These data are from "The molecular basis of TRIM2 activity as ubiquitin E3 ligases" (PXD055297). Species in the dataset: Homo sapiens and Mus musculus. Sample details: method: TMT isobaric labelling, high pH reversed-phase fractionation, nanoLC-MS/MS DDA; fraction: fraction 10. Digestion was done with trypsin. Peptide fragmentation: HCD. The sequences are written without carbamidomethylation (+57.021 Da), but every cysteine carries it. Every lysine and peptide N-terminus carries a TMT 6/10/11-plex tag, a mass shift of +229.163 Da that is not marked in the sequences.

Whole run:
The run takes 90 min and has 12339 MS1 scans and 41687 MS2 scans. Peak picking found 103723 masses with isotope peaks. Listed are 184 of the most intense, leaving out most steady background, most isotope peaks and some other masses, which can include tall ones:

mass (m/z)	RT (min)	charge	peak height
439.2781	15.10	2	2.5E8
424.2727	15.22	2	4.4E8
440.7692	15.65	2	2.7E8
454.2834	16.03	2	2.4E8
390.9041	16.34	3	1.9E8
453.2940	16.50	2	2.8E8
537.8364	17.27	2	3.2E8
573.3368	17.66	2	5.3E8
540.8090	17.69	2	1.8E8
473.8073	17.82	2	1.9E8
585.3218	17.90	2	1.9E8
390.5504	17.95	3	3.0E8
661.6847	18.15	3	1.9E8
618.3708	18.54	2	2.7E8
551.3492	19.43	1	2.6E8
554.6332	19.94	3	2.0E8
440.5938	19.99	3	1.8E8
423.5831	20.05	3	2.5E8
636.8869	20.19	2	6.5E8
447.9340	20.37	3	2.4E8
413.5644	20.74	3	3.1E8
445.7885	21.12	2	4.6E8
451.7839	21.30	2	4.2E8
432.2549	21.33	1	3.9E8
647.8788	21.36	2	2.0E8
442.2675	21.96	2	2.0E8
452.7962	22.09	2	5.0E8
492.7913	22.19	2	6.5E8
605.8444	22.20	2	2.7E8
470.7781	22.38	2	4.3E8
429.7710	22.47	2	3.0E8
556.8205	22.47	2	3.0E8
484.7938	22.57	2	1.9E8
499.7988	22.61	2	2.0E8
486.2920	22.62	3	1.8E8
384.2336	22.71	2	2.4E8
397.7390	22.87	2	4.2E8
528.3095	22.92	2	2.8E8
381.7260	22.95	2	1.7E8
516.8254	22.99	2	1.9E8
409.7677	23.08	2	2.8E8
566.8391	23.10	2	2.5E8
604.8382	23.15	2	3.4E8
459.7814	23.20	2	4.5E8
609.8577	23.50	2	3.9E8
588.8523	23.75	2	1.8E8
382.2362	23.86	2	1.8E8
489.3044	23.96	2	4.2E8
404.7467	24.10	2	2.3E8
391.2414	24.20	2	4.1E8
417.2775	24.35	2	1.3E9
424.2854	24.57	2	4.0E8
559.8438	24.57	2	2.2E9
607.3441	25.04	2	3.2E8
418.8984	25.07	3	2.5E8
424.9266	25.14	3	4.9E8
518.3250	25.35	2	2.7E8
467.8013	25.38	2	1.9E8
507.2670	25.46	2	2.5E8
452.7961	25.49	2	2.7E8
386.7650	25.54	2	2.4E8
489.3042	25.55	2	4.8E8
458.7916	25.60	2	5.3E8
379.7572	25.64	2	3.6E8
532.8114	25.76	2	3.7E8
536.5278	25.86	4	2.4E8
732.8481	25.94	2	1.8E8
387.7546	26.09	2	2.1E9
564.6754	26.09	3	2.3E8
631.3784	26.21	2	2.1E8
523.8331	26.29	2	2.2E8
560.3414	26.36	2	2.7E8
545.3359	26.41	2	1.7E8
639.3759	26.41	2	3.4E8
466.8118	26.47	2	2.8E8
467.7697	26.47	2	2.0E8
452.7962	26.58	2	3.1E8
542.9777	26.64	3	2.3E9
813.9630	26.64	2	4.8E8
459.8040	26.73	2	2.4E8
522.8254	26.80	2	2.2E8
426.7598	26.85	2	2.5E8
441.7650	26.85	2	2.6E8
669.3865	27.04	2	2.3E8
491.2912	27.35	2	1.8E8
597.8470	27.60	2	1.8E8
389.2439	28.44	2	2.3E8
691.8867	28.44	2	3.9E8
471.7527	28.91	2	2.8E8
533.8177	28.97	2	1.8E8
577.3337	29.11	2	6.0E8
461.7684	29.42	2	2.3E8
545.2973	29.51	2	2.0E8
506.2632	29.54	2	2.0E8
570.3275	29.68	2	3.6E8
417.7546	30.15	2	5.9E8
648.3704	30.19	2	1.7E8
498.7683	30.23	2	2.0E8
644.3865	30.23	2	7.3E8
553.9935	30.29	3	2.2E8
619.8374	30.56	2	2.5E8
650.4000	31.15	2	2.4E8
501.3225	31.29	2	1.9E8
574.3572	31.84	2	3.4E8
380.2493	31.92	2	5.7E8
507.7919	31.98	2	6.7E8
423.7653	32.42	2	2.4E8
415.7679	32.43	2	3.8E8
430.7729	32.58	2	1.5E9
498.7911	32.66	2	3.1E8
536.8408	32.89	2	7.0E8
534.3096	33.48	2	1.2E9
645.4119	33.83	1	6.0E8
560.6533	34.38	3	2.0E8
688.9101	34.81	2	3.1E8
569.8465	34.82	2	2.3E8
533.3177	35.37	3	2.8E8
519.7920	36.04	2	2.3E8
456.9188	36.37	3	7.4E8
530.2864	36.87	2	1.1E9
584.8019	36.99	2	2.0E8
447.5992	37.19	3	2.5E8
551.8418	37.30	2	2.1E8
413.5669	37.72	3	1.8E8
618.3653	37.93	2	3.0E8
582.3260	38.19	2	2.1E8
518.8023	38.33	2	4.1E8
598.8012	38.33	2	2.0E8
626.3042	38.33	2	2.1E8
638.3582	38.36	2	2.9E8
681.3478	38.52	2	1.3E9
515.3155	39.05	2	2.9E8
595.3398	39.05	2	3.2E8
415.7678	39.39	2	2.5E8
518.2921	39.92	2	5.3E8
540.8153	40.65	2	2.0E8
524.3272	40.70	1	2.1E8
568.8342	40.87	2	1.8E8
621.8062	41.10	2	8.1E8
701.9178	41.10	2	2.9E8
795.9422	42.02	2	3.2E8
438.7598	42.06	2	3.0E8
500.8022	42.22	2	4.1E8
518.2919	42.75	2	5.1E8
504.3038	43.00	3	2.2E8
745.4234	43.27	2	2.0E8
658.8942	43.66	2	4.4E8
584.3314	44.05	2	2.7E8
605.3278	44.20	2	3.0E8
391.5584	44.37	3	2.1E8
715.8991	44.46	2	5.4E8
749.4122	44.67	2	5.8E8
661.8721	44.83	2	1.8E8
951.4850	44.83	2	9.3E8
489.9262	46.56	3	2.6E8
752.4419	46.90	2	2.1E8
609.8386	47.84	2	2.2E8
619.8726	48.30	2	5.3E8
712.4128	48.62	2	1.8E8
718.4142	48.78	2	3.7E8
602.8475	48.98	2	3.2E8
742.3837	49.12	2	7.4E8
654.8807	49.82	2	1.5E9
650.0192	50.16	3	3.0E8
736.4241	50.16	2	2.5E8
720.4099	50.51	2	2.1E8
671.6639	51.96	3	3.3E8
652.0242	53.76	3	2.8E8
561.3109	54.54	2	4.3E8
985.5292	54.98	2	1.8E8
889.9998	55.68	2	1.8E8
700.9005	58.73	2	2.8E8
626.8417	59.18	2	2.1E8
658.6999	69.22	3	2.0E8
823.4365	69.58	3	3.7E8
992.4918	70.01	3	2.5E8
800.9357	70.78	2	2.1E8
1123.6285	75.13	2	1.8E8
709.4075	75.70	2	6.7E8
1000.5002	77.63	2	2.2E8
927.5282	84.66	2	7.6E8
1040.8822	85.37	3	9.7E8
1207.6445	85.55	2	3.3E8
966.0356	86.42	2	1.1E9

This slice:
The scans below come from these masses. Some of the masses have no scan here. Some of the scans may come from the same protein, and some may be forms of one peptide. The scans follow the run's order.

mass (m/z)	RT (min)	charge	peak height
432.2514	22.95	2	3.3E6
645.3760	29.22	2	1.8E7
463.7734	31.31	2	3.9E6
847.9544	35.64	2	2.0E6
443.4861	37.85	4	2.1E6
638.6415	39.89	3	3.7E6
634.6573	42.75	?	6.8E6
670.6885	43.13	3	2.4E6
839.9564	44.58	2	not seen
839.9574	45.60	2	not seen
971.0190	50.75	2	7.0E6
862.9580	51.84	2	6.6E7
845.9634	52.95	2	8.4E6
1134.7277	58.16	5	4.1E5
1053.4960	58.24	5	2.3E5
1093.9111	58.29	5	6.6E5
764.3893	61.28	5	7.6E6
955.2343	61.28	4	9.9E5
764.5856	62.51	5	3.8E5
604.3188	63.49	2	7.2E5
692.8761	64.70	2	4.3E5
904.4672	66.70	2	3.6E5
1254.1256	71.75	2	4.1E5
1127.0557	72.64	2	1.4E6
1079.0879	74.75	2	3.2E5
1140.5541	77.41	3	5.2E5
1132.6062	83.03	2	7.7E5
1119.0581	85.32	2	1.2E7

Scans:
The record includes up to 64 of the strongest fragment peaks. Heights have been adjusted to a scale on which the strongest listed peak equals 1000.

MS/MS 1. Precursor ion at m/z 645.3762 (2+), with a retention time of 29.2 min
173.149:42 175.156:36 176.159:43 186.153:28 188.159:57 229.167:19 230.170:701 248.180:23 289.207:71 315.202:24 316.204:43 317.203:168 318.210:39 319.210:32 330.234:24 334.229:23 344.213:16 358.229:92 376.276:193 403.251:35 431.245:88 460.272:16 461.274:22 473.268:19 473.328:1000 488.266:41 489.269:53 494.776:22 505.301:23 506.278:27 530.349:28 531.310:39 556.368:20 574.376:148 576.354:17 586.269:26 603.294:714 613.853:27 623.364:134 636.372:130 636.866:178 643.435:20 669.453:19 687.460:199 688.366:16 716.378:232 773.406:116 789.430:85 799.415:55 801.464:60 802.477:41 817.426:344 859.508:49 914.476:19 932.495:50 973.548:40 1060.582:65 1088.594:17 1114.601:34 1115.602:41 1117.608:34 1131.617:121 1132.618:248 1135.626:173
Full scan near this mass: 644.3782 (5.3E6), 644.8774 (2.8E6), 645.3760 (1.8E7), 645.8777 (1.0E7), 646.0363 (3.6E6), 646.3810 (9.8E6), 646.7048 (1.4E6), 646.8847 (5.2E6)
Peak assignments:
y(1)	376.276
y(2)	473.328
y(3)	574.376
y(4)	687.460
y(6)	859.508
y(7)	973.548
b(1)	317.203
b(2)	431.245
b(3)	488.266
b(4)	603.294
b(5)	716.378
b(6)	817.426
b(7)	914.476
y(3)-H2O	556.368
y(4)-H2O	669.453
b(4)-NH3	586.269
b(6)-H2O	799.415
a(1)	289.207
a(2)	403.251
a(3)	460.272
a(6)	789.430
p-H2O++	636.372
p-NH3++	636.866
intact tag	230.170
Call: SNGDLTPK
P(correct): 0.99
Competing matches: -
Protein: MARCKS-related protein (Marcksl1, P28667)

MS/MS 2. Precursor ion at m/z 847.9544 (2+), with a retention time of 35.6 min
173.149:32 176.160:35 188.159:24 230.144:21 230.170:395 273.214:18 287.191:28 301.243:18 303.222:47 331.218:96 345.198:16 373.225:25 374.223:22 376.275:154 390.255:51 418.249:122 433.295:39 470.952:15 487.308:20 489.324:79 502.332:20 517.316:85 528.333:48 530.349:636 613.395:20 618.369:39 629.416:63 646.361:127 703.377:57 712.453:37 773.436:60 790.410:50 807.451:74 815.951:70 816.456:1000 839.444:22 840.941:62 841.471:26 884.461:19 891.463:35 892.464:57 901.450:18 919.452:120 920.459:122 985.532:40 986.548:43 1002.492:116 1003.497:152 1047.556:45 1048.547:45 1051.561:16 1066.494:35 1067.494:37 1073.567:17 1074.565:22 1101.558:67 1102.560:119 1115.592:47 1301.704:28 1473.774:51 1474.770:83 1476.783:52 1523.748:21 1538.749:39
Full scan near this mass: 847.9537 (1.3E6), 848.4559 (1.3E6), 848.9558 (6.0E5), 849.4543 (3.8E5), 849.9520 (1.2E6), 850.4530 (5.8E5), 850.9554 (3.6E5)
Peak assignments:
y(1)	376.275
y(2)	433.295
y(3)	530.349
y(4)	629.416
b(1)	331.218
b(2)	418.249
b(3)	517.316
b(4)	646.361
b(5)	703.377
b(6)	790.410
b(7)	919.452
b(8)	1066.494
y(5)-CH4SO	712.453
b(7)-H2O	901.450
b(8)-CH4SO	1002.492
b(9)-CH4SO	1101.558
a(1)	303.222
a(2)	390.255
a(3)	489.324
a(4)	618.369
a(7)	891.463
p-CH4SO++	815.951
p-NH3++	839.444
intact tag	230.170
b(7) M+1	920.459
b(8) M+1	1067.494
Call: TSVEGSEM[Oxidation]VPGK
P(correct): 0.99
Competing matches: -
Protein: Regulator of chromosome condensation (Rcc1, Q8VE37)

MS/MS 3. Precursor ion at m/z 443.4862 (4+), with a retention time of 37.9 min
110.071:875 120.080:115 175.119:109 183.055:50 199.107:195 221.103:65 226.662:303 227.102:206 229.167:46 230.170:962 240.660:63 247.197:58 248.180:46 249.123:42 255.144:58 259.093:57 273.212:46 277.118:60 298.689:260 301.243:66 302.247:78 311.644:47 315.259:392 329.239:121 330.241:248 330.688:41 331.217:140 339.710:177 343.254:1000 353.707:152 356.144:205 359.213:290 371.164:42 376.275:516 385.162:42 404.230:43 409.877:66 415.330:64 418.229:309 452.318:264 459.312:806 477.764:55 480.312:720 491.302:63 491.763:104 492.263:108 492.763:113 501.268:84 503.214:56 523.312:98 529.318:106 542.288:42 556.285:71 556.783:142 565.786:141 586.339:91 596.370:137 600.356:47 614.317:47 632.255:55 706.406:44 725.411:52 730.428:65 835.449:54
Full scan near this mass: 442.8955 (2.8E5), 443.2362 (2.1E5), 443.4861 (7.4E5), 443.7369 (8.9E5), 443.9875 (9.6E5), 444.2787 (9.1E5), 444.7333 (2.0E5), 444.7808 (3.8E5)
Peak assignments:
y(1)	376.275
y(2)	523.312
y(3)++	330.688
b(1)	343.254
b(2)	480.312
b(2)++	240.660
b(4)	706.406
b(4)++	353.707
b(5)	835.449
b(5)++	418.229
b(6)++	491.763
b(7)++	556.285
y(2)-CH4SO	459.312
y(3)-CH4SO	596.370
y(3)-CH4SO++	298.689
y(4)-CH4SO	725.411
a(1)	315.259
a(2)	452.318
int PE-CO	199.107
int PE	227.102
int EF-CO	249.123
int EE	259.093
int EF	277.118
int PEE	356.144
int PEEF	503.214
int PEEFE	632.255
immonium H	110.071
immonium F	120.080
intact tag	230.170
b(6)++ M+1	492.263
b(6)++ M+2	492.763
Call: LHPEEFEHM[Oxidation]K
P(correct): 0.99
Competing matches: -
Protein: Reticulocalbin-1 (Rcn1, Q05186)

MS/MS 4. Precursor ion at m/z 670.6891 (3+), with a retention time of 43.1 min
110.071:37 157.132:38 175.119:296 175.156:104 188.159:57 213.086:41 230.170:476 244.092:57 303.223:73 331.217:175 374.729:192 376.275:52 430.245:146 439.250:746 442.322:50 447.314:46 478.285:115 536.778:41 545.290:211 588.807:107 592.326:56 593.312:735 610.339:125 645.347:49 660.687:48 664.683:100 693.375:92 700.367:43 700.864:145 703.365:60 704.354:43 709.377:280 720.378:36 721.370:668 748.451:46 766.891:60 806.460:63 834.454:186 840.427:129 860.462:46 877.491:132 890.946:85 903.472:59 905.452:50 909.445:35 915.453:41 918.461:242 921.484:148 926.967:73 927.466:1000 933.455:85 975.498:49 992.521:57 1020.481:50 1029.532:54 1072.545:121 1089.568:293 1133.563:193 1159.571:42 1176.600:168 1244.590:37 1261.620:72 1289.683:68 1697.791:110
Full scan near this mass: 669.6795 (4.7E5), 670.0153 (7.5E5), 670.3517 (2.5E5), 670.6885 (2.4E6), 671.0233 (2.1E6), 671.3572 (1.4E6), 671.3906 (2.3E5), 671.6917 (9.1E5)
Peak assignments:
y(1)	175.119
y(4)	748.451
y(4)++	374.729
y(5)	877.491
y(5)++	439.250
y(6)	992.521
y(7)	1089.568
y(7)++	545.290
y(8)	1176.600
y(8)++	588.807
y(9)	1289.683
y(9)++	645.347
y(10)++	709.377
y(11)++	766.891
y(12)++	840.427
b(1)	331.217
b(2)	478.285
b(3)	593.312
b(4)	721.370
b(5)	834.454
b(6)	921.484
b(8)	1133.563
y(5)-NH3	860.462
y(5)-H2O++	430.245
y(6)-NH3	975.498
y(7)-NH3	1072.545
y(7)-NH3++	536.778
y(8)-NH3	1159.571
y(10)-H2O++	700.367
y(10)-NH3++	700.864
b(4)-H2O	703.365
b(6)-H2O	903.472
b(9)-H2O	1244.590
a(1)	303.223
a(4)	693.375
a(5)	806.460
p-H2O+++	664.683
int PD	213.086
int DQ	244.092
intact tag	230.170
Call: TFDQLSPDESKER
P(correct): 0.99
Competing matches: -
Protein: Reticulocalbin-1 (Rcn1, Q05186)

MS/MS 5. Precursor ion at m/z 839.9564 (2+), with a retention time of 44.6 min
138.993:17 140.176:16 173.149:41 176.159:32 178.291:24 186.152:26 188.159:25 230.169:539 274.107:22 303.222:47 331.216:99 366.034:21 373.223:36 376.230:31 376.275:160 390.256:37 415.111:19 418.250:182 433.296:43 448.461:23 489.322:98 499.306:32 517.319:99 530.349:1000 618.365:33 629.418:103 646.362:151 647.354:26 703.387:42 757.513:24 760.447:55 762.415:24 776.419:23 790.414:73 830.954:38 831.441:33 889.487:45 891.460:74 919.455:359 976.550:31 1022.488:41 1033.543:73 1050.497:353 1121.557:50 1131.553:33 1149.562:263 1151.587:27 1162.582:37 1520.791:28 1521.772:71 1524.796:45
Relative to scan 2, this peptide measures about 16.00 Da lighter. Shared peaks include scan 2's b(4), b(5), b(6), b(7), y(1), y(2), y(3) and y(4). Shifted by that mass: that scan's b(8) to 1050.497.
Peak assignments:
y(1)	376.275
y(2)	433.296
y(3)	530.349
y(4)	629.418
y(8)	1033.543
y(9)	1162.582
b(1)	331.216
b(2)	418.250
b(3)	517.319
b(4)	646.362
b(5)	703.387
b(6)	790.414
b(7)	919.455
b(8)	1050.497
b(9)	1149.562
b(3)-H2O	499.306
b(9)-H2O	1131.553
a(1)	303.222
a(2)	390.256
a(3)	489.322
a(4)	618.365
a(6)	762.415
a(7)	891.460
p-H2O++	830.954
p-NH3++	831.441
intact tag	230.169
Call: TSVEGSEMVPGK
P(correct): 0.99
Competing matches: -
Protein: Regulator of chromosome condensation (Rcc1, Q8VE37)

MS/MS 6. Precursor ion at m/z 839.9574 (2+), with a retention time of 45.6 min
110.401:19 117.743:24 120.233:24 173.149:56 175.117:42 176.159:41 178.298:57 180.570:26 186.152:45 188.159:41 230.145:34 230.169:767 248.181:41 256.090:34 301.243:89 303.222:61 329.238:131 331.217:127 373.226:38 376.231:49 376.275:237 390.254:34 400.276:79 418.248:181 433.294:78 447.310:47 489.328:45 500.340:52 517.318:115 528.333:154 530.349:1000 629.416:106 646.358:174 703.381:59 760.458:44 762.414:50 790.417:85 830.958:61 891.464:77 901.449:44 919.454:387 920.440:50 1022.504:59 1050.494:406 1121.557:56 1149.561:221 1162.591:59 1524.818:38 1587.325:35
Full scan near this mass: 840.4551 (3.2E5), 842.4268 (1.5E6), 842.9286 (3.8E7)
Same precursor as scan 5. The peaks in common include that scan's b(7), b(8), b(9), y(1), y(2), y(3), y(4) and y(9).
Peak assignments:
y(1)	376.275
y(2)	433.294
y(3)	530.349
y(4)	629.416
y(5)	760.458
y(9)	1162.591
b(1)	331.217
b(2)	418.248
b(3)	517.318
b(4)	646.358
b(5)	703.381
b(6)	790.417
b(7)	919.454
b(8)	1050.494
b(9)	1149.561
b(7)-H2O	901.449
a(1)	303.222
a(2)	390.254
a(3)	489.328
a(6)	762.414
a(7)	891.464
a(8)	1022.504
p-H2O++	830.958
intact tag	230.169
Call: TSVEGSEMVPGK
P(correct): 0.99
Competing matches: -
Protein: Regulator of chromosome condensation (Rcc1, Q8VE37)

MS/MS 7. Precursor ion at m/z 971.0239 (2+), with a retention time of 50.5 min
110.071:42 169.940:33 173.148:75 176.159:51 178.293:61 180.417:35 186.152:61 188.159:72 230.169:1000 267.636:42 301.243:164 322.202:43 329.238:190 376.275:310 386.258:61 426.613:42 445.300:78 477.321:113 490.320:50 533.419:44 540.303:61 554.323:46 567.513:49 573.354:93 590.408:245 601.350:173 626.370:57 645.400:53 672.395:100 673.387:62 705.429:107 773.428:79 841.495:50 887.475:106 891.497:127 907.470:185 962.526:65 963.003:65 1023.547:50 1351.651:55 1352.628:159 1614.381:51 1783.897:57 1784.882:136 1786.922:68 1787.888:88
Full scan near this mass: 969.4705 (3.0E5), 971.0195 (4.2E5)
Peak assignments:
y(1)	376.275
y(2)	477.321
y(3)	590.408
y(4)	705.429
y(6)	891.497
b(1)	329.238
b(2)	386.258
b(4)	601.350
b(5)	672.395
b(6)	773.428
b(7)	887.475
a(1)	301.243
a(3)	445.300
a(4)	573.354
intact tag	230.169
Call: VGSQATNYGEDLTK
P(correct): 0.99
Competing matches: -
Protein: Reticulocalbin-1 (Rcn1, Q05186)

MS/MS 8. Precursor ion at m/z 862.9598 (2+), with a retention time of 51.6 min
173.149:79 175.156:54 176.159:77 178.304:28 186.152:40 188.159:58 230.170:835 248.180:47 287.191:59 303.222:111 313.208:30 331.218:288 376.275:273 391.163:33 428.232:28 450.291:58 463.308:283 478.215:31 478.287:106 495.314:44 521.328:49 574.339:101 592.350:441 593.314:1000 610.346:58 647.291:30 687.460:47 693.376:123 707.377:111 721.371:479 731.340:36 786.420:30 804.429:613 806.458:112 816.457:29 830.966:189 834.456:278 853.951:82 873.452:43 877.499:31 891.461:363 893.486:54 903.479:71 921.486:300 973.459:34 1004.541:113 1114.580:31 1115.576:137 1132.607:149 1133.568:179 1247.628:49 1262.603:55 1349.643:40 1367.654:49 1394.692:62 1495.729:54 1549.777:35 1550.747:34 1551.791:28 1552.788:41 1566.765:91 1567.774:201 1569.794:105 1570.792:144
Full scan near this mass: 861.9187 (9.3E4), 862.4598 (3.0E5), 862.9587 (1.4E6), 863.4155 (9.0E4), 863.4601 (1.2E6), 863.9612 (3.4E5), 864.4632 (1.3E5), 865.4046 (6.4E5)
Relative to scan 4, this peptide measures about 285.14 Da lighter. Recurring here: scan 4's b(1), b(2), b(3), b(4), b(5), b(6) and b(8). Moved by the same mass: that scan's y(4) to 463.308 (y(2) here), y(5) to 592.350 (y(3) here), y(6) to 707.377 (y(4) here), y(7) to 804.429 (y(5) here), y(8) to 891.461 (y(6) here).
Peak assignments:
y(1)	376.275
y(2)	463.308
y(3)	592.350
y(4)	707.377
y(5)	804.429
y(6)	891.461
y(7)	1004.541
y(8)	1132.607
y(9)	1247.628
y(10)	1394.692
b(1)	331.218
b(2)	478.287
b(3)	593.314
b(4)	721.371
b(5)	834.456
b(6)	921.486
b(8)	1133.568
b(9)	1262.603
b(10)	1349.643
y(3)-H2O	574.339
y(5)-H2O	786.420
y(6)-H2O	873.452
b(6)-H2O	903.479
a(1)	303.222
a(2)	450.291
a(4)	693.376
a(5)	806.458
a(6)	893.486
p-H2O++	853.951
int FDQ	391.163
intact tag	230.170
Call: TFDQLSPDESK
P(correct): 0.99
Competing matches: -
Protein: Reticulocalbin-1 (Rcn1, Q05186)

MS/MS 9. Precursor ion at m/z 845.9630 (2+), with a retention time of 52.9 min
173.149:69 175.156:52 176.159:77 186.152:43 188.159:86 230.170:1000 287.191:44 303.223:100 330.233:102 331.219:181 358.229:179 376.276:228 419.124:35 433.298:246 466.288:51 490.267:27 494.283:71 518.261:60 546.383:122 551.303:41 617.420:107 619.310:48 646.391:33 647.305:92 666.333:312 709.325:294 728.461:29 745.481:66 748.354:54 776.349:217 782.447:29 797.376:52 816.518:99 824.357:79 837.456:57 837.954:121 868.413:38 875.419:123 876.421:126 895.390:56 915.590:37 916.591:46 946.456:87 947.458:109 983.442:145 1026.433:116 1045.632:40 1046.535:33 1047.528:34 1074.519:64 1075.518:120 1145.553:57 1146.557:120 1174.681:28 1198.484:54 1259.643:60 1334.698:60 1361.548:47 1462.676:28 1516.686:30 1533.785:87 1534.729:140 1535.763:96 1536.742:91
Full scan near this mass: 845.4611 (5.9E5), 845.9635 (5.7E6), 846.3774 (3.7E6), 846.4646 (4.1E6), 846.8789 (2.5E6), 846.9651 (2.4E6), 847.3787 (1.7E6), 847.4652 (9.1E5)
Peak assignments:
y(1)	376.276
y(2)	433.298
y(3)	546.383
y(4)	617.420
y(5)	745.481
y(6)	816.518
y(7)	915.590
b(1)	358.229
b(2)	518.261
b(3)	647.305
b(4)	776.349
b(5)	875.419
b(6)	946.456
b(7)	1074.519
b(8)	1145.553
y(5)-NH3	728.461
a(1)	330.233
a(2)	490.267
a(3)	619.310
a(4)	748.354
p-NH3++	837.456
int CEE	419.124
intact tag	230.170
b(5) M+1	876.421
Call: QCEEVAQALGK
P(correct): 0.99
Competing matches: -
Protein: Galactokinase (Galk1, Q9R0N0)

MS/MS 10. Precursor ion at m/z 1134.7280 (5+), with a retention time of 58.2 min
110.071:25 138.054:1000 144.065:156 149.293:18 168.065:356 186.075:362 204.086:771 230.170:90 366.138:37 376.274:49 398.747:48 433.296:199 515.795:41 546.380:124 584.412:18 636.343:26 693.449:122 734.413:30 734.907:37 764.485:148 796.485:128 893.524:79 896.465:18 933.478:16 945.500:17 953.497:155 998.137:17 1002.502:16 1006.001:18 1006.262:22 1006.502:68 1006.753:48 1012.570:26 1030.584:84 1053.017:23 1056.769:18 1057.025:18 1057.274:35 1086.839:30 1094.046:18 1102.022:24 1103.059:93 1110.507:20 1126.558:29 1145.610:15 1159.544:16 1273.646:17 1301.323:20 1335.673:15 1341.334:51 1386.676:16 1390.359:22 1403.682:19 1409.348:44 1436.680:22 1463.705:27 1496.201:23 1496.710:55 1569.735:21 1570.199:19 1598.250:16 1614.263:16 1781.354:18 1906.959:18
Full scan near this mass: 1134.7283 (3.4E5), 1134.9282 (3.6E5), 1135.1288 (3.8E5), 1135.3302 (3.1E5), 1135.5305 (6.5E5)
Peak assignments:
y(1)	376.274
y(2)	433.296
y(3)	546.380
y(4)	693.449
y(5)	764.485
y(6)	893.524
y(7)	1030.584
y(7)++	515.795
y(8)	1145.610
y(22)++	1403.682
b(3)	584.412
b(5)	796.485
b(5)++	398.747
b(7)	1012.570
b(11)++	734.413
b(15)++	953.497
HexNAc fragment oxonium	138.054
HexNAc fragment oxonium	144.065
HexNAc-2H2O oxonium	168.065
HexNAc-H2O oxonium	186.075
HexNAc oxonium	204.086
HexHexNAc oxonium	366.138
Y1++++	1006.001
Y2++++	1056.769
immonium H	110.071
intact tag	230.170
Y2++++ M+1	1057.025
Y2++++ M+2	1057.274
Call: VVRPDSELGERPPEDNQSFQYDHEAFLGK carrying about 1851 Da of N-glycan of unsettled composition, taking the precursor as the M+1 isotope peak
P(correct): 0.90
Competing matches: -
Protein: Reticulocalbin-1 (Rcn1, Q05186)

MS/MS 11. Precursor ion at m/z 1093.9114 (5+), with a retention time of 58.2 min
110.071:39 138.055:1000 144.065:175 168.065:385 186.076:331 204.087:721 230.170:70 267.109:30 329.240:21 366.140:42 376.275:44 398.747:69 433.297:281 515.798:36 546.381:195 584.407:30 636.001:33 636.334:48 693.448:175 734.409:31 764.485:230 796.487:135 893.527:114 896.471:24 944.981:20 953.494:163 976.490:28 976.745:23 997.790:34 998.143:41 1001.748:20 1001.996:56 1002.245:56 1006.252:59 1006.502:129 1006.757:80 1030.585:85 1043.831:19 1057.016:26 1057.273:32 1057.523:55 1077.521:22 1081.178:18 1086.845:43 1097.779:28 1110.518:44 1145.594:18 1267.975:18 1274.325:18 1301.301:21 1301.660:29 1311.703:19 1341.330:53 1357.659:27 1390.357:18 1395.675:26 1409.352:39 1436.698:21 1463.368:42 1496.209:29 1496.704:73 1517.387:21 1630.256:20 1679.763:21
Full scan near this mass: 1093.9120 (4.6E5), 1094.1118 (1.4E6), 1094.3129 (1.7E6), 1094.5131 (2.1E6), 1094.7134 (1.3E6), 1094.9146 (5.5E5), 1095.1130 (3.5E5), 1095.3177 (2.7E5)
Peak assignments: no ion series assigned
Call: unknown

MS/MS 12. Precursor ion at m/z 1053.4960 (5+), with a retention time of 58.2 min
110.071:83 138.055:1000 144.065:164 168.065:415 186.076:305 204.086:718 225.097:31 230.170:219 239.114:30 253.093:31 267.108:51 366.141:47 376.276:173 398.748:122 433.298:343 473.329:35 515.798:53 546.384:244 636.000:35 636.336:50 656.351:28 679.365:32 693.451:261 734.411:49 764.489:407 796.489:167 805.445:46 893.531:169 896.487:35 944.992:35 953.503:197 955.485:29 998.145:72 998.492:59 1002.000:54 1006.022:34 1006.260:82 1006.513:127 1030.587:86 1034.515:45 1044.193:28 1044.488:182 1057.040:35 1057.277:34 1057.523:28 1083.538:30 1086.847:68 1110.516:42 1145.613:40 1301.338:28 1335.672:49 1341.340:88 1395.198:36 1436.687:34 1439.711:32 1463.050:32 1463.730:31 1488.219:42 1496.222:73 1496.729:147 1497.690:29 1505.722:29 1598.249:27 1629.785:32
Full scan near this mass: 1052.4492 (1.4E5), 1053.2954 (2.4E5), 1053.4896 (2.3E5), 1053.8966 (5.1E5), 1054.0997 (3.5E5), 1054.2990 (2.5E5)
Peak assignments: no ion series assigned
Call: unknown

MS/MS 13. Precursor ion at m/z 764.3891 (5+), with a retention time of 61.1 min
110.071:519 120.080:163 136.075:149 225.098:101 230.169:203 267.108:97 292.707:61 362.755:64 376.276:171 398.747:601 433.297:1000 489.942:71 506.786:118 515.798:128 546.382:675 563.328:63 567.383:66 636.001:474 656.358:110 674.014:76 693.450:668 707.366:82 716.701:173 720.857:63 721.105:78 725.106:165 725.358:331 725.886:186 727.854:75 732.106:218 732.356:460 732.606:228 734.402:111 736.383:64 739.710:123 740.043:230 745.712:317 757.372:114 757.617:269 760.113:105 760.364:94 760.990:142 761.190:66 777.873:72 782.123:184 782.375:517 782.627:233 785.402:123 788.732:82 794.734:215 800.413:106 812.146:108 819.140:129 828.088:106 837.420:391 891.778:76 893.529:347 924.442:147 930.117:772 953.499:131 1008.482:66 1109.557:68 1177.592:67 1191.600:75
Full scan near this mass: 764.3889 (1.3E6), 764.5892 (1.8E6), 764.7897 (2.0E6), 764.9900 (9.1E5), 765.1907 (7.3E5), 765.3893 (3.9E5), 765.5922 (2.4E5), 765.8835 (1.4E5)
Peak assignments:
y(1)	376.276
y(2)	433.297
y(3)	546.382
y(4)	693.450
y(6)	893.529
y(7)++	515.798
b(3)++	292.707
b(5)++	398.747
b(7)++	506.786
b(8)++	563.328
b(10)++	656.358
b(11)+++	489.942
b(15)++	953.499
b(15)+++	636.001
b(16)+++	674.014
b(17)+++	716.701
b(18)+++	745.712
b(19)++	1191.600
b(19)+++	794.734
b(20)+++	837.420
b(21)+++	891.778
b(22)+++	930.117
b(3)-NH3	567.383
b(18)-NH3++	1109.557
p-NH3^5	760.990
int HE	267.108
immonium H	110.071
immonium F	120.080
immonium Y	136.075
intact tag	230.169
p-NH3^5 M+1	761.190
Call: VVRPDSELGERPPEDNQSFQYDHEAFLGK
P(correct): 0.99
Competing matches: -
Protein: Reticulocalbin-1 (Rcn1, Q05186)

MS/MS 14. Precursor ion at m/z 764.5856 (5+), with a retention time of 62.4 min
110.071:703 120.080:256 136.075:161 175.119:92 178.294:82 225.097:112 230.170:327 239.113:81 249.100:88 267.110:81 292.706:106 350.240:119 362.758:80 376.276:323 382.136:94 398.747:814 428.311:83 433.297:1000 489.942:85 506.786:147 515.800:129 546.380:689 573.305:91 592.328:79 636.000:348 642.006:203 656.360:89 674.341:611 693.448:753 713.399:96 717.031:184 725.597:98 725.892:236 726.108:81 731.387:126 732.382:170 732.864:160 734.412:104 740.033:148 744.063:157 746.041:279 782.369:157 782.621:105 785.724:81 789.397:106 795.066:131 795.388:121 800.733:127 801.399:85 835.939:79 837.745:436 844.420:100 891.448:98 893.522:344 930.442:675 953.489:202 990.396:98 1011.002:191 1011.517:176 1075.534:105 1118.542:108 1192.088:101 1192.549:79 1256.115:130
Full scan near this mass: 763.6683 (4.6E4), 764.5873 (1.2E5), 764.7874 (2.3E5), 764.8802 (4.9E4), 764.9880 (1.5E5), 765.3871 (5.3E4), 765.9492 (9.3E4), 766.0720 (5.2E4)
Compared with scan 13, the neutral mass is about 0.98 Da heavier. Recurring here: scan 13's b(15)++, b(15)+++, y(1), y(2), y(3), y(4), y(6) and y(7)++. Shifted by that mass, divided by the ion's charge: scan 13's b(16)+++ to 674.341, b(17)+++ to 717.031, b(18)+++ to 746.041, b(19)++ to 1192.088, b(19)+++ to 795.066.
Peak assignments:
y(1)	376.276
y(2)	433.297
y(3)	546.380
y(4)	693.448
y(6)	893.522
y(7)++	515.800
y(8)++	573.305
b(2)	428.311
b(3)++	292.706
b(5)++	398.747
b(7)++	506.786
b(10)++	656.360
b(11)++	734.412
b(11)+++	489.942
b(15)++	953.489
b(15)+++	636.000
b(16)++	1011.002
b(16)+++	674.341
b(17)+++	717.031
b(18)++	1118.542
b(18)+++	746.041
b(19)++	1192.088
b(19)+++	795.066
b(20)++	1256.115
b(20)+++	837.745
b(22)+++	930.442
y(13)-NH3++	891.448
b(11)-NH3++	725.892
int HE-CO	239.113
int HE	267.110
int DHE	382.136
immonium H	110.071
immonium F	120.080
immonium Y	136.075
intact tag	230.170
Call: VVRPDSELGERPPEDN[Deamidated]QSFQYDHEAFLGK
P(correct): 0.95
Competing matches: -
Protein: Reticulocalbin-1 (Rcn1, Q05186)

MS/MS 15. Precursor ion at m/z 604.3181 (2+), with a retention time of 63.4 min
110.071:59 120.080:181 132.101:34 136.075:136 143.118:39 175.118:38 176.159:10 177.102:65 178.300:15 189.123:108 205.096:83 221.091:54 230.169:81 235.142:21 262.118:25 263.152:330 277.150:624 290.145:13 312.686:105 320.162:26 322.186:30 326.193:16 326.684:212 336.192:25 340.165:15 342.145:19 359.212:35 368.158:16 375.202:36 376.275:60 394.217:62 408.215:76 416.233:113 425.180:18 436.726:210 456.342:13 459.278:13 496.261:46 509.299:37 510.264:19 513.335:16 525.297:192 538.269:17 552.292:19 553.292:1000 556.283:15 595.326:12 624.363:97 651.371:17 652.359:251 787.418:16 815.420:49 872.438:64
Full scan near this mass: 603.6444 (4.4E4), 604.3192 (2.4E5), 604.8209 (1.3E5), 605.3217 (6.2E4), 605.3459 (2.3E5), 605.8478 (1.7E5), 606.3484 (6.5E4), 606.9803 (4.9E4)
Peak assignments:
y(1)	132.101
y(2)	189.123
y(3)	336.192
b(1)	359.212
b(2)	416.233
b(3)	553.292
b(4)	652.359
b(4)++	326.684
b(5)	815.420
b(5)++	408.215
b(6)	872.438
b(6)++	436.726
b(7)++	510.264
y(4)-H2O	375.202
a(3)	525.297
a(4)	624.363
int GF-CO	177.102
int GF	205.096
int YG	221.091
int GFG	262.118
int VYG	320.162
int YGF	368.158
int YGFG	425.180
immonium H	110.071
immonium F	120.080
immonium Y	136.075
intact tag	230.169
Call: EGHVYGFGL
P(correct): 0.99
Competing matches: -
Protein: Regulator of chromosome condensation (Rcc1, Q8VE37)

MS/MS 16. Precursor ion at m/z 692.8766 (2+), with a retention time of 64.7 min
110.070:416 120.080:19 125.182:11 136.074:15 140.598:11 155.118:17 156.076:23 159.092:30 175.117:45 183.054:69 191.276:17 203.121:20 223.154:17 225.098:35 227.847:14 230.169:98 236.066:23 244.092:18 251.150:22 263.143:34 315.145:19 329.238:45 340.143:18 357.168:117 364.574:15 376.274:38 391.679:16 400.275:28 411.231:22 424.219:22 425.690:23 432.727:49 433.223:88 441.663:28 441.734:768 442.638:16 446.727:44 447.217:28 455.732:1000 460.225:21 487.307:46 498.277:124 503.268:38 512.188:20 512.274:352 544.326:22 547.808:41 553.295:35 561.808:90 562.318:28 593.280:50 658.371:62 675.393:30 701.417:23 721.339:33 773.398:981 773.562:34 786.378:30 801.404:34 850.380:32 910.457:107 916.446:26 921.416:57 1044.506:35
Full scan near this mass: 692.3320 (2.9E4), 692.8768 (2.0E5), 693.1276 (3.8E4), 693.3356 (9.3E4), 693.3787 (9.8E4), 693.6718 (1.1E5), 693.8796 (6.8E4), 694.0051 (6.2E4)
Peak assignments:
y(2)	263.143
b(1)	329.238
b(2)	400.275
b(3)	487.307
b(4)	544.326
b(5)	658.371
b(6)	773.398
b(7)	910.457
b(7)++	455.732
b(8)++	512.274
b(9)++	561.808
b(7)-H2O++	446.727
b(7)-NH3++	447.217
b(8)-H2O++	503.268
b(9)-NH3++	553.295
int HL-CO	223.154
int HL	251.150
immonium H	110.070
intact tag	230.169
Call: VASGNDHLVML
P(correct): 0.99
Competing matches: -
Protein: Regulator of chromosome condensation (Rcc1, Q8VE37)

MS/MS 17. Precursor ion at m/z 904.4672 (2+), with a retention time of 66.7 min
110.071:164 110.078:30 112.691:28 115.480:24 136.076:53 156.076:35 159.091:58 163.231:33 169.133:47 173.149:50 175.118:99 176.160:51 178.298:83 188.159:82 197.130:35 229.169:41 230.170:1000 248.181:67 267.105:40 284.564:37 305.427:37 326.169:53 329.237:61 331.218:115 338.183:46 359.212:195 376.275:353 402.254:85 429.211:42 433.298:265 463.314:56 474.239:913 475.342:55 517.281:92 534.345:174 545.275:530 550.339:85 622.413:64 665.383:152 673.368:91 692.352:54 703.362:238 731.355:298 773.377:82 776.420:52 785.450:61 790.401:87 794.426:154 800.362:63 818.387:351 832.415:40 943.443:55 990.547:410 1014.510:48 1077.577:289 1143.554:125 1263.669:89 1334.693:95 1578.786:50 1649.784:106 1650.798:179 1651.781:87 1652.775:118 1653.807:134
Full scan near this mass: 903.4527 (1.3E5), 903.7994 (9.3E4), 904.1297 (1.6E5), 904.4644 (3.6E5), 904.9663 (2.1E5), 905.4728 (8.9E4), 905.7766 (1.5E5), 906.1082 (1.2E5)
Peak assignments:
y(1)	376.275
y(2)	433.298
y(3)	534.345
y(4)	665.383
y(5)	794.426
y(7)	990.547
y(8)	1077.577
y(9)	1263.669
y(10)	1334.693
b(1)	359.212
b(2)	474.239
b(3)	545.275
b(4)	731.355
b(5)	818.387
b(7)	1014.510
b(8)	1143.554
y(5)-H2O	776.420
a(1)	331.218
a(3)	517.281
a(4)	703.362
int PV-CO	169.133
int PV	197.130
int PVE	326.169
immonium W	159.091
intact tag	230.170
Call: EDAWSPVEMTGK
P(correct): 0.99
Competing matches: -
Protein: Regulator of chromosome condensation (Rcc1, Q8VE37)

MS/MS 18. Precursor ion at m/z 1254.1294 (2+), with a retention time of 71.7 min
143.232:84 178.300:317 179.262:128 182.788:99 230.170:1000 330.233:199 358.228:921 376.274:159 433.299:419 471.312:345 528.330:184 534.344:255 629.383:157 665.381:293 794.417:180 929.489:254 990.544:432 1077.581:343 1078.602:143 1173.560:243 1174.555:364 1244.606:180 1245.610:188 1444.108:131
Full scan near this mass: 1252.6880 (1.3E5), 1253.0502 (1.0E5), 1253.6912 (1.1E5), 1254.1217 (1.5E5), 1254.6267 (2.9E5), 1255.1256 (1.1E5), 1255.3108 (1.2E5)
Against scan 17, this peptide measures about 699.32 Da heavier. Recurring here: scan 17's y(1), y(2), y(3), y(4), y(5), y(7) and y(8). Moved by the same mass: scan 17's b(2) to 1173.560 (b(9) here), b(3) to 1244.606 (b(10) here).
Peak assignments:
y(1)	376.274
y(2)	433.299
y(3)	534.344
y(4)	665.381
y(5)	794.417
y(7)	990.544
y(8)	1077.581
b(1)	358.228
b(2)	471.312
b(3)	528.330
b(4)	629.383
b(7)	929.489
b(9)	1173.560
b(10)	1244.606
a(1)	330.233
p-NH3++	1245.610
intact tag	230.170
Call: QLGTGQDEDAWSPVEMTGK
P(correct): 0.99
Competing matches: -
Protein: Regulator of chromosome condensation (Rcc1, Q8VE37)

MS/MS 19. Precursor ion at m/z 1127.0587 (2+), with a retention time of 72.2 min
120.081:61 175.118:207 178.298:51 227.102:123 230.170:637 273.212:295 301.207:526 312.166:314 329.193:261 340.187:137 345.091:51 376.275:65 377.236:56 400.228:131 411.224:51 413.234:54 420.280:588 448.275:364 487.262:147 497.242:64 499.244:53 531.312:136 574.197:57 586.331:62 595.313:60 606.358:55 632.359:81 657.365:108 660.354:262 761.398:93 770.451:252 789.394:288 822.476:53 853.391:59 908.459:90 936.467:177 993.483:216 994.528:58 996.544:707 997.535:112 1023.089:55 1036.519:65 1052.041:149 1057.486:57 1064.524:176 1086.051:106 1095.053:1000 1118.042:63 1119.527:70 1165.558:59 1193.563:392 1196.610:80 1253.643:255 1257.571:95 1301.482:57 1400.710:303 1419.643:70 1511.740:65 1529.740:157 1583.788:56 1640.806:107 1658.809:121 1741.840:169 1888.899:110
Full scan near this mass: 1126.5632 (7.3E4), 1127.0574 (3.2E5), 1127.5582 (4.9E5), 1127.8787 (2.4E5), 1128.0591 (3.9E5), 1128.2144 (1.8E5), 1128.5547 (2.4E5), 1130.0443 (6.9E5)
Peak assignments:
y(1)	175.118
y(3)	329.193
y(4)	400.228
y(5)	487.262
y(6)	586.331
y(7)	657.365
y(8)	770.451
y(10)	996.544
y(12)	1196.610
y(13)	1253.643
y(14)	1400.710
y(15)	1529.740
y(16)	1658.809
b(1)	301.207
b(2)	448.275
b(3)	595.313
b(5)	853.391
b(7)	1057.486
b(9)	1257.571
y(3)-NH3	312.166
y(15)-H2O	1511.740
y(16)-H2O	1640.806
y(17)-CH4SO	1741.840
y(18)-CH4SO	1888.899
b(3)-CH4SO	531.312
b(4)-CH4SO	660.354
b(5)-CH4SO	789.394
b(6)-CH4SO	936.467
b(7)-CH4SO	993.483
b(8)-CH4SO	1064.524
b(9)-CH4SO	1193.563
a(1)	273.212
a(2)	420.280
p-CH4SO++	1095.053
p-H2O++	1118.042
int EP	227.102
int PEL	340.187
int PELA	411.224
immonium F	120.081
intact tag	230.170
Call: AFM[Oxidation]EEFGAEPELAVSAPGR
P(correct): 0.99
Competing matches: -
Protein: Galactokinase (Galk1, Q9R0N0)

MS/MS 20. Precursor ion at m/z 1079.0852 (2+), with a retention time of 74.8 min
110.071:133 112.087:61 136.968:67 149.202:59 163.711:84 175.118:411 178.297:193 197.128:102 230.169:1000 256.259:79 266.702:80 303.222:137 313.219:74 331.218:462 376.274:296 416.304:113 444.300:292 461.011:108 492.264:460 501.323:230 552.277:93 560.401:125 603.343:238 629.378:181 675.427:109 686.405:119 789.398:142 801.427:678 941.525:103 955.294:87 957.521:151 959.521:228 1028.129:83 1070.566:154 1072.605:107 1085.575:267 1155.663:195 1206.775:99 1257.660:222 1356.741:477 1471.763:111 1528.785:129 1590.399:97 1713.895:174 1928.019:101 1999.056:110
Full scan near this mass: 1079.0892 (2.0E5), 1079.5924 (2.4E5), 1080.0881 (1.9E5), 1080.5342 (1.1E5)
Peak assignments:
y(1)	175.118
y(5)	603.343
y(7)	789.398
y(9)	959.521
y(10)	1072.605
y(12)	1257.660
y(13)	1356.741
y(14)	1471.763
y(15)	1528.785
y(17)	1713.895
b(1)	331.218
b(2)	444.300
b(3)	501.323
b(4)	629.378
b(5)	686.405
b(6)	801.427
b(8)	957.521
b(9)	1085.575
a(1)	303.222
a(2)	416.304
p-NH3++	1070.566
immonium R-NH3	112.087
intact tag	230.169
Call: TLGQGDVGQLGLGESVLER
P(correct): 0.99
Competing matches: -
Protein: Regulator of chromosome condensation (Rcc1, Q8VE37)

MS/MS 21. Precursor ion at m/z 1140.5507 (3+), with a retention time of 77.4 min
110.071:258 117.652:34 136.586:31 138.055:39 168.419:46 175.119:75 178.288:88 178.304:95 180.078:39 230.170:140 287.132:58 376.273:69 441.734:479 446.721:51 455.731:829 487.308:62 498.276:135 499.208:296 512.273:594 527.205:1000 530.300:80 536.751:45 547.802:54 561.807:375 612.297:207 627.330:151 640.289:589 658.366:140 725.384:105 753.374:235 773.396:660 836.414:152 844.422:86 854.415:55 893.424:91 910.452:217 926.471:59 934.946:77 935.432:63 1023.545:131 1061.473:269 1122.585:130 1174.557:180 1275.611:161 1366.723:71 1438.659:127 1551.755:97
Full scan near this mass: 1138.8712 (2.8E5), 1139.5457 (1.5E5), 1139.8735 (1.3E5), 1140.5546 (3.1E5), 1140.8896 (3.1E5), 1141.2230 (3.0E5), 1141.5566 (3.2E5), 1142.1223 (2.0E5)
Relative to scan 16, the neutral mass is about 2034.89 Da heavier. The peaks in common include that scan's b(3), b(5), b(6), b(7), b(7)++, b(8)++ and b(9)++.
Peak assignments:
y(1)	175.119
y(5)	530.300
y(8)	844.422
y(10)	1061.473
y(11)	1174.557
y(12)	1275.611
y(13)	1438.659
y(14)	1551.755
b(3)	487.308
b(5)	658.366
b(6)	773.396
b(7)	910.452
b(7)++	455.731
b(8)	1023.545
b(8)++	512.273
b(9)++	561.807
b(10)++	627.330
b(11)	1366.723
b(16)++	934.946
b(7)-NH3	893.424
b(7)-H2O++	446.721
b(12)-H2O++	725.384
immonium H	110.071
intact tag	230.170
Call: VASGNDHLVMLTNDGDLYTLGCGEQGQLGR
P(correct): 0.99
Competing matches: -
Protein: Regulator of chromosome condensation (Rcc1, Q8VE37)

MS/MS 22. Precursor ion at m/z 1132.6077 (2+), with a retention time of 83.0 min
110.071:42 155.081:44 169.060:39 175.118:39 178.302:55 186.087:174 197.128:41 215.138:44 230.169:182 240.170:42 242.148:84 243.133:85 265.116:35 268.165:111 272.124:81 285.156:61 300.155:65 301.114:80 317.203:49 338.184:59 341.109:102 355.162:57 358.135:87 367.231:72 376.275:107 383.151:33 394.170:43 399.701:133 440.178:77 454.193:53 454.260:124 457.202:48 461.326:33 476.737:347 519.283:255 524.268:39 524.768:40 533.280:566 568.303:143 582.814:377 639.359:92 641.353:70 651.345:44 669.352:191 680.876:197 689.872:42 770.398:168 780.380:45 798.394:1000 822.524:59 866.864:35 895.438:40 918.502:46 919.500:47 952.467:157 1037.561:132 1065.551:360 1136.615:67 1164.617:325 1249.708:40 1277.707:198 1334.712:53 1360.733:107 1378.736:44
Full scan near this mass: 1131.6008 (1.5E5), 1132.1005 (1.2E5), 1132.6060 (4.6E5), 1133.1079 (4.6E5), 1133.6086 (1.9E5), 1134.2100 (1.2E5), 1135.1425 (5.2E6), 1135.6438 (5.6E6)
Peak assignments:
b(1)	317.203
b(2)	454.260
b(3)	568.303
b(4)	669.352
b(5)	798.394
b(6)	895.438
b(7)	952.467
b(8)	1065.551
b(9)	1164.617
b(10)	1277.707
b(10)++	639.359
b(11)	1378.736
b(11)++	689.872
y(2)-H2O	242.148
y(2)-NH3	243.133
y(3)-NH3	300.155
b(4)-H2O	651.345
b(5)-H2O	780.380
b(11)-H2O	1360.733
b(11)-H2O++	680.876
a(4)	641.353
a(5)	770.398
a(8)	1037.561
a(10)	1249.708
int PG	155.081
int GQ	186.087
int LT-H2O	197.128
int LT	215.138
int PGL	268.165
int GDV	272.124
int VGQ	285.156
int QGD	301.114
int GQGD	358.135
int PGLV	367.231
immonium H	110.071
intact tag	230.169
Call: SHNTEPGLVLTLGQGDVGQL
P(correct): 0.99
Competing matches: -
Protein: Regulator of chromosome condensation (Rcc1, Q8VE37)

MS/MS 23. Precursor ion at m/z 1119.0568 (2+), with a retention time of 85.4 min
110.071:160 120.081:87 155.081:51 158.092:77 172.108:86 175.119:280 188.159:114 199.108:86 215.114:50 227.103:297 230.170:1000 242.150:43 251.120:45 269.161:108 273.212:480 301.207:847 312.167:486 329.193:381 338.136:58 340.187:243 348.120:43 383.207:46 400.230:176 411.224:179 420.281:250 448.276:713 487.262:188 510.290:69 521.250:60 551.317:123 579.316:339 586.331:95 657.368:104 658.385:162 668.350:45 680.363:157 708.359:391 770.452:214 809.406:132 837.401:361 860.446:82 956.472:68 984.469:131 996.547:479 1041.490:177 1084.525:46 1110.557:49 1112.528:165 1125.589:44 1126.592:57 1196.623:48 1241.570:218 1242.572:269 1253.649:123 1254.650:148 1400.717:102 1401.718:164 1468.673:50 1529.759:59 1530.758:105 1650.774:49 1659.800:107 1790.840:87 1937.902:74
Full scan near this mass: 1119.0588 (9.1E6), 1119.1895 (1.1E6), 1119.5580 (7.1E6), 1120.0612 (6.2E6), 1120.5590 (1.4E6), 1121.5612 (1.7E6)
Against scan 19, this peptide measures about 16.00 Da lighter. Shared peaks include scan 19's y(6), y(7), y(8), y(10), y(12), y(13), y(14) and y(15). Moved by the same mass: that scan's b(3) to 579.316, b(5) to 837.401, b(7) to 1041.490, b(9) to 1241.570.
Peak assignments:
y(1)	175.119
y(3)	329.193
y(4)	400.230
y(5)	487.262
y(6)	586.331
y(7)	657.368
y(8)	770.452
y(10)	996.547
y(11)	1125.589
y(12)	1196.623
y(13)	1253.649
y(14)	1400.717
y(15)	1529.759
b(1)	301.207
b(2)	448.276
b(3)	579.316
b(4)	708.359
b(5)	837.401
b(6)	984.469
b(7)	1041.490
b(8)	1112.528
b(9)	1241.570
y(1)-NH3	158.092
y(2)-NH3	215.114
y(3)-NH3	312.167
y(4)-NH3	383.207
a(1)	273.212
a(2)	420.281
a(3)	551.317
a(4)	680.363
a(5)	809.406
a(6)	956.472
int PG	155.081
int EP-CO	199.108
int EP	227.103
int PEL	340.187
int PELA	411.224
int PELAV	510.290
immonium F	120.081
intact tag	230.170
y(11) M+1	1126.592
b(9) M+1	1242.572
y(13) M+1	1254.650
y(14) M+1	1401.718
y(15) M+1	1530.758
Call: AFMEEFGAEPELAVSAPGR
P(correct): 0.99
Competing matches: -
Protein: Galactokinase (Galk1, Q9R0N0)

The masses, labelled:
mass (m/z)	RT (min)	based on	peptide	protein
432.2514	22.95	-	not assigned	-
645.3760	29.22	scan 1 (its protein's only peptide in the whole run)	SNGDLTPK	Marcksl1 (rests on one peptide)
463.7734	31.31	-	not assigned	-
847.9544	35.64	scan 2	TSVEGSEM[Oxidation]VPGK	Rcc1
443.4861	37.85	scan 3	LHPEEFEHM[Oxidation]K	Rcn1
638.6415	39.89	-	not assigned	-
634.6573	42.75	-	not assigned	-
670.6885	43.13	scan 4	TFDQLSPDESKER	Rcn1
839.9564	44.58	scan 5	TSVEGSEMVPGK	Rcc1
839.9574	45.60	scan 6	TSVEGSEMVPGK	Rcc1
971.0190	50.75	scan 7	VGSQATNYGEDLTK	Rcn1
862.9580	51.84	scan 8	TFDQLSPDESK	Rcn1
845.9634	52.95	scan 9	QCEEVAQALGK	Galk1
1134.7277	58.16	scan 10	VVRPDSELGERPPEDNQSFQYDHEAFLGK carrying about 1851 Da of N-glycan of unsettled composition, taking the precursor as the M+1 isotope peak	Rcn1
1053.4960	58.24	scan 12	not assigned	-
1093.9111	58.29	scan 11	not assigned	-
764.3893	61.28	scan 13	VVRPDSELGERPPEDNQSFQYDHEAFLGK	Rcn1
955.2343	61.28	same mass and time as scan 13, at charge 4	VVRPDSELGERPPEDNQSFQYDHEAFLGK	Rcn1
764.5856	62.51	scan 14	VVRPDSELGERPPEDN[Deamidated]QSFQYDHEAFLGK	Rcn1
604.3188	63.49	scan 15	EGHVYGFGL	Rcc1
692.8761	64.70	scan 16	VASGNDHLVML	Rcc1
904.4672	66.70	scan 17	EDAWSPVEMTGK	Rcc1
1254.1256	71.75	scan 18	QLGTGQDEDAWSPVEMTGK	Rcc1
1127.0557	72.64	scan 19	AFM[Oxidation]EEFGAEPELAVSAPGR	Galk1
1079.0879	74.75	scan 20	TLGQGDVGQLGLGESVLER	Rcc1
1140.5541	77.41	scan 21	VASGNDHLVMLTNDGDLYTLGCGEQGQLGR	Rcc1
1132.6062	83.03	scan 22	SHNTEPGLVLTLGQGDVGQL	Rcc1
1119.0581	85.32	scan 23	AFMEEFGAEPELAVSAPGR	Galk1

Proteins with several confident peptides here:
- Scans 2, 5, 6, 15, 16, 17, 18, 20, 21 and 22: 8 peptides of Regulator of chromosome condensation (Rcc1, Q8VE37). These scans cover residues 29-57, 103-114, 177-206, 258-266 and 376-394 of its 421 residues.
- Scans 3, 4, 7, 8, 10, 13 and 14: 5 peptides of Reticulocalbin-1 (Rcn1, Q05186). These scans cover residues 32-60, 65-77, 189-198 and 307-320 of its 325 residues.
- Scans 9, 19 and 23: 2 peptides of Galactokinase (Galk1, Q9R0N0). These scans cover residues 19-37 and 242-252 of its 392 residues.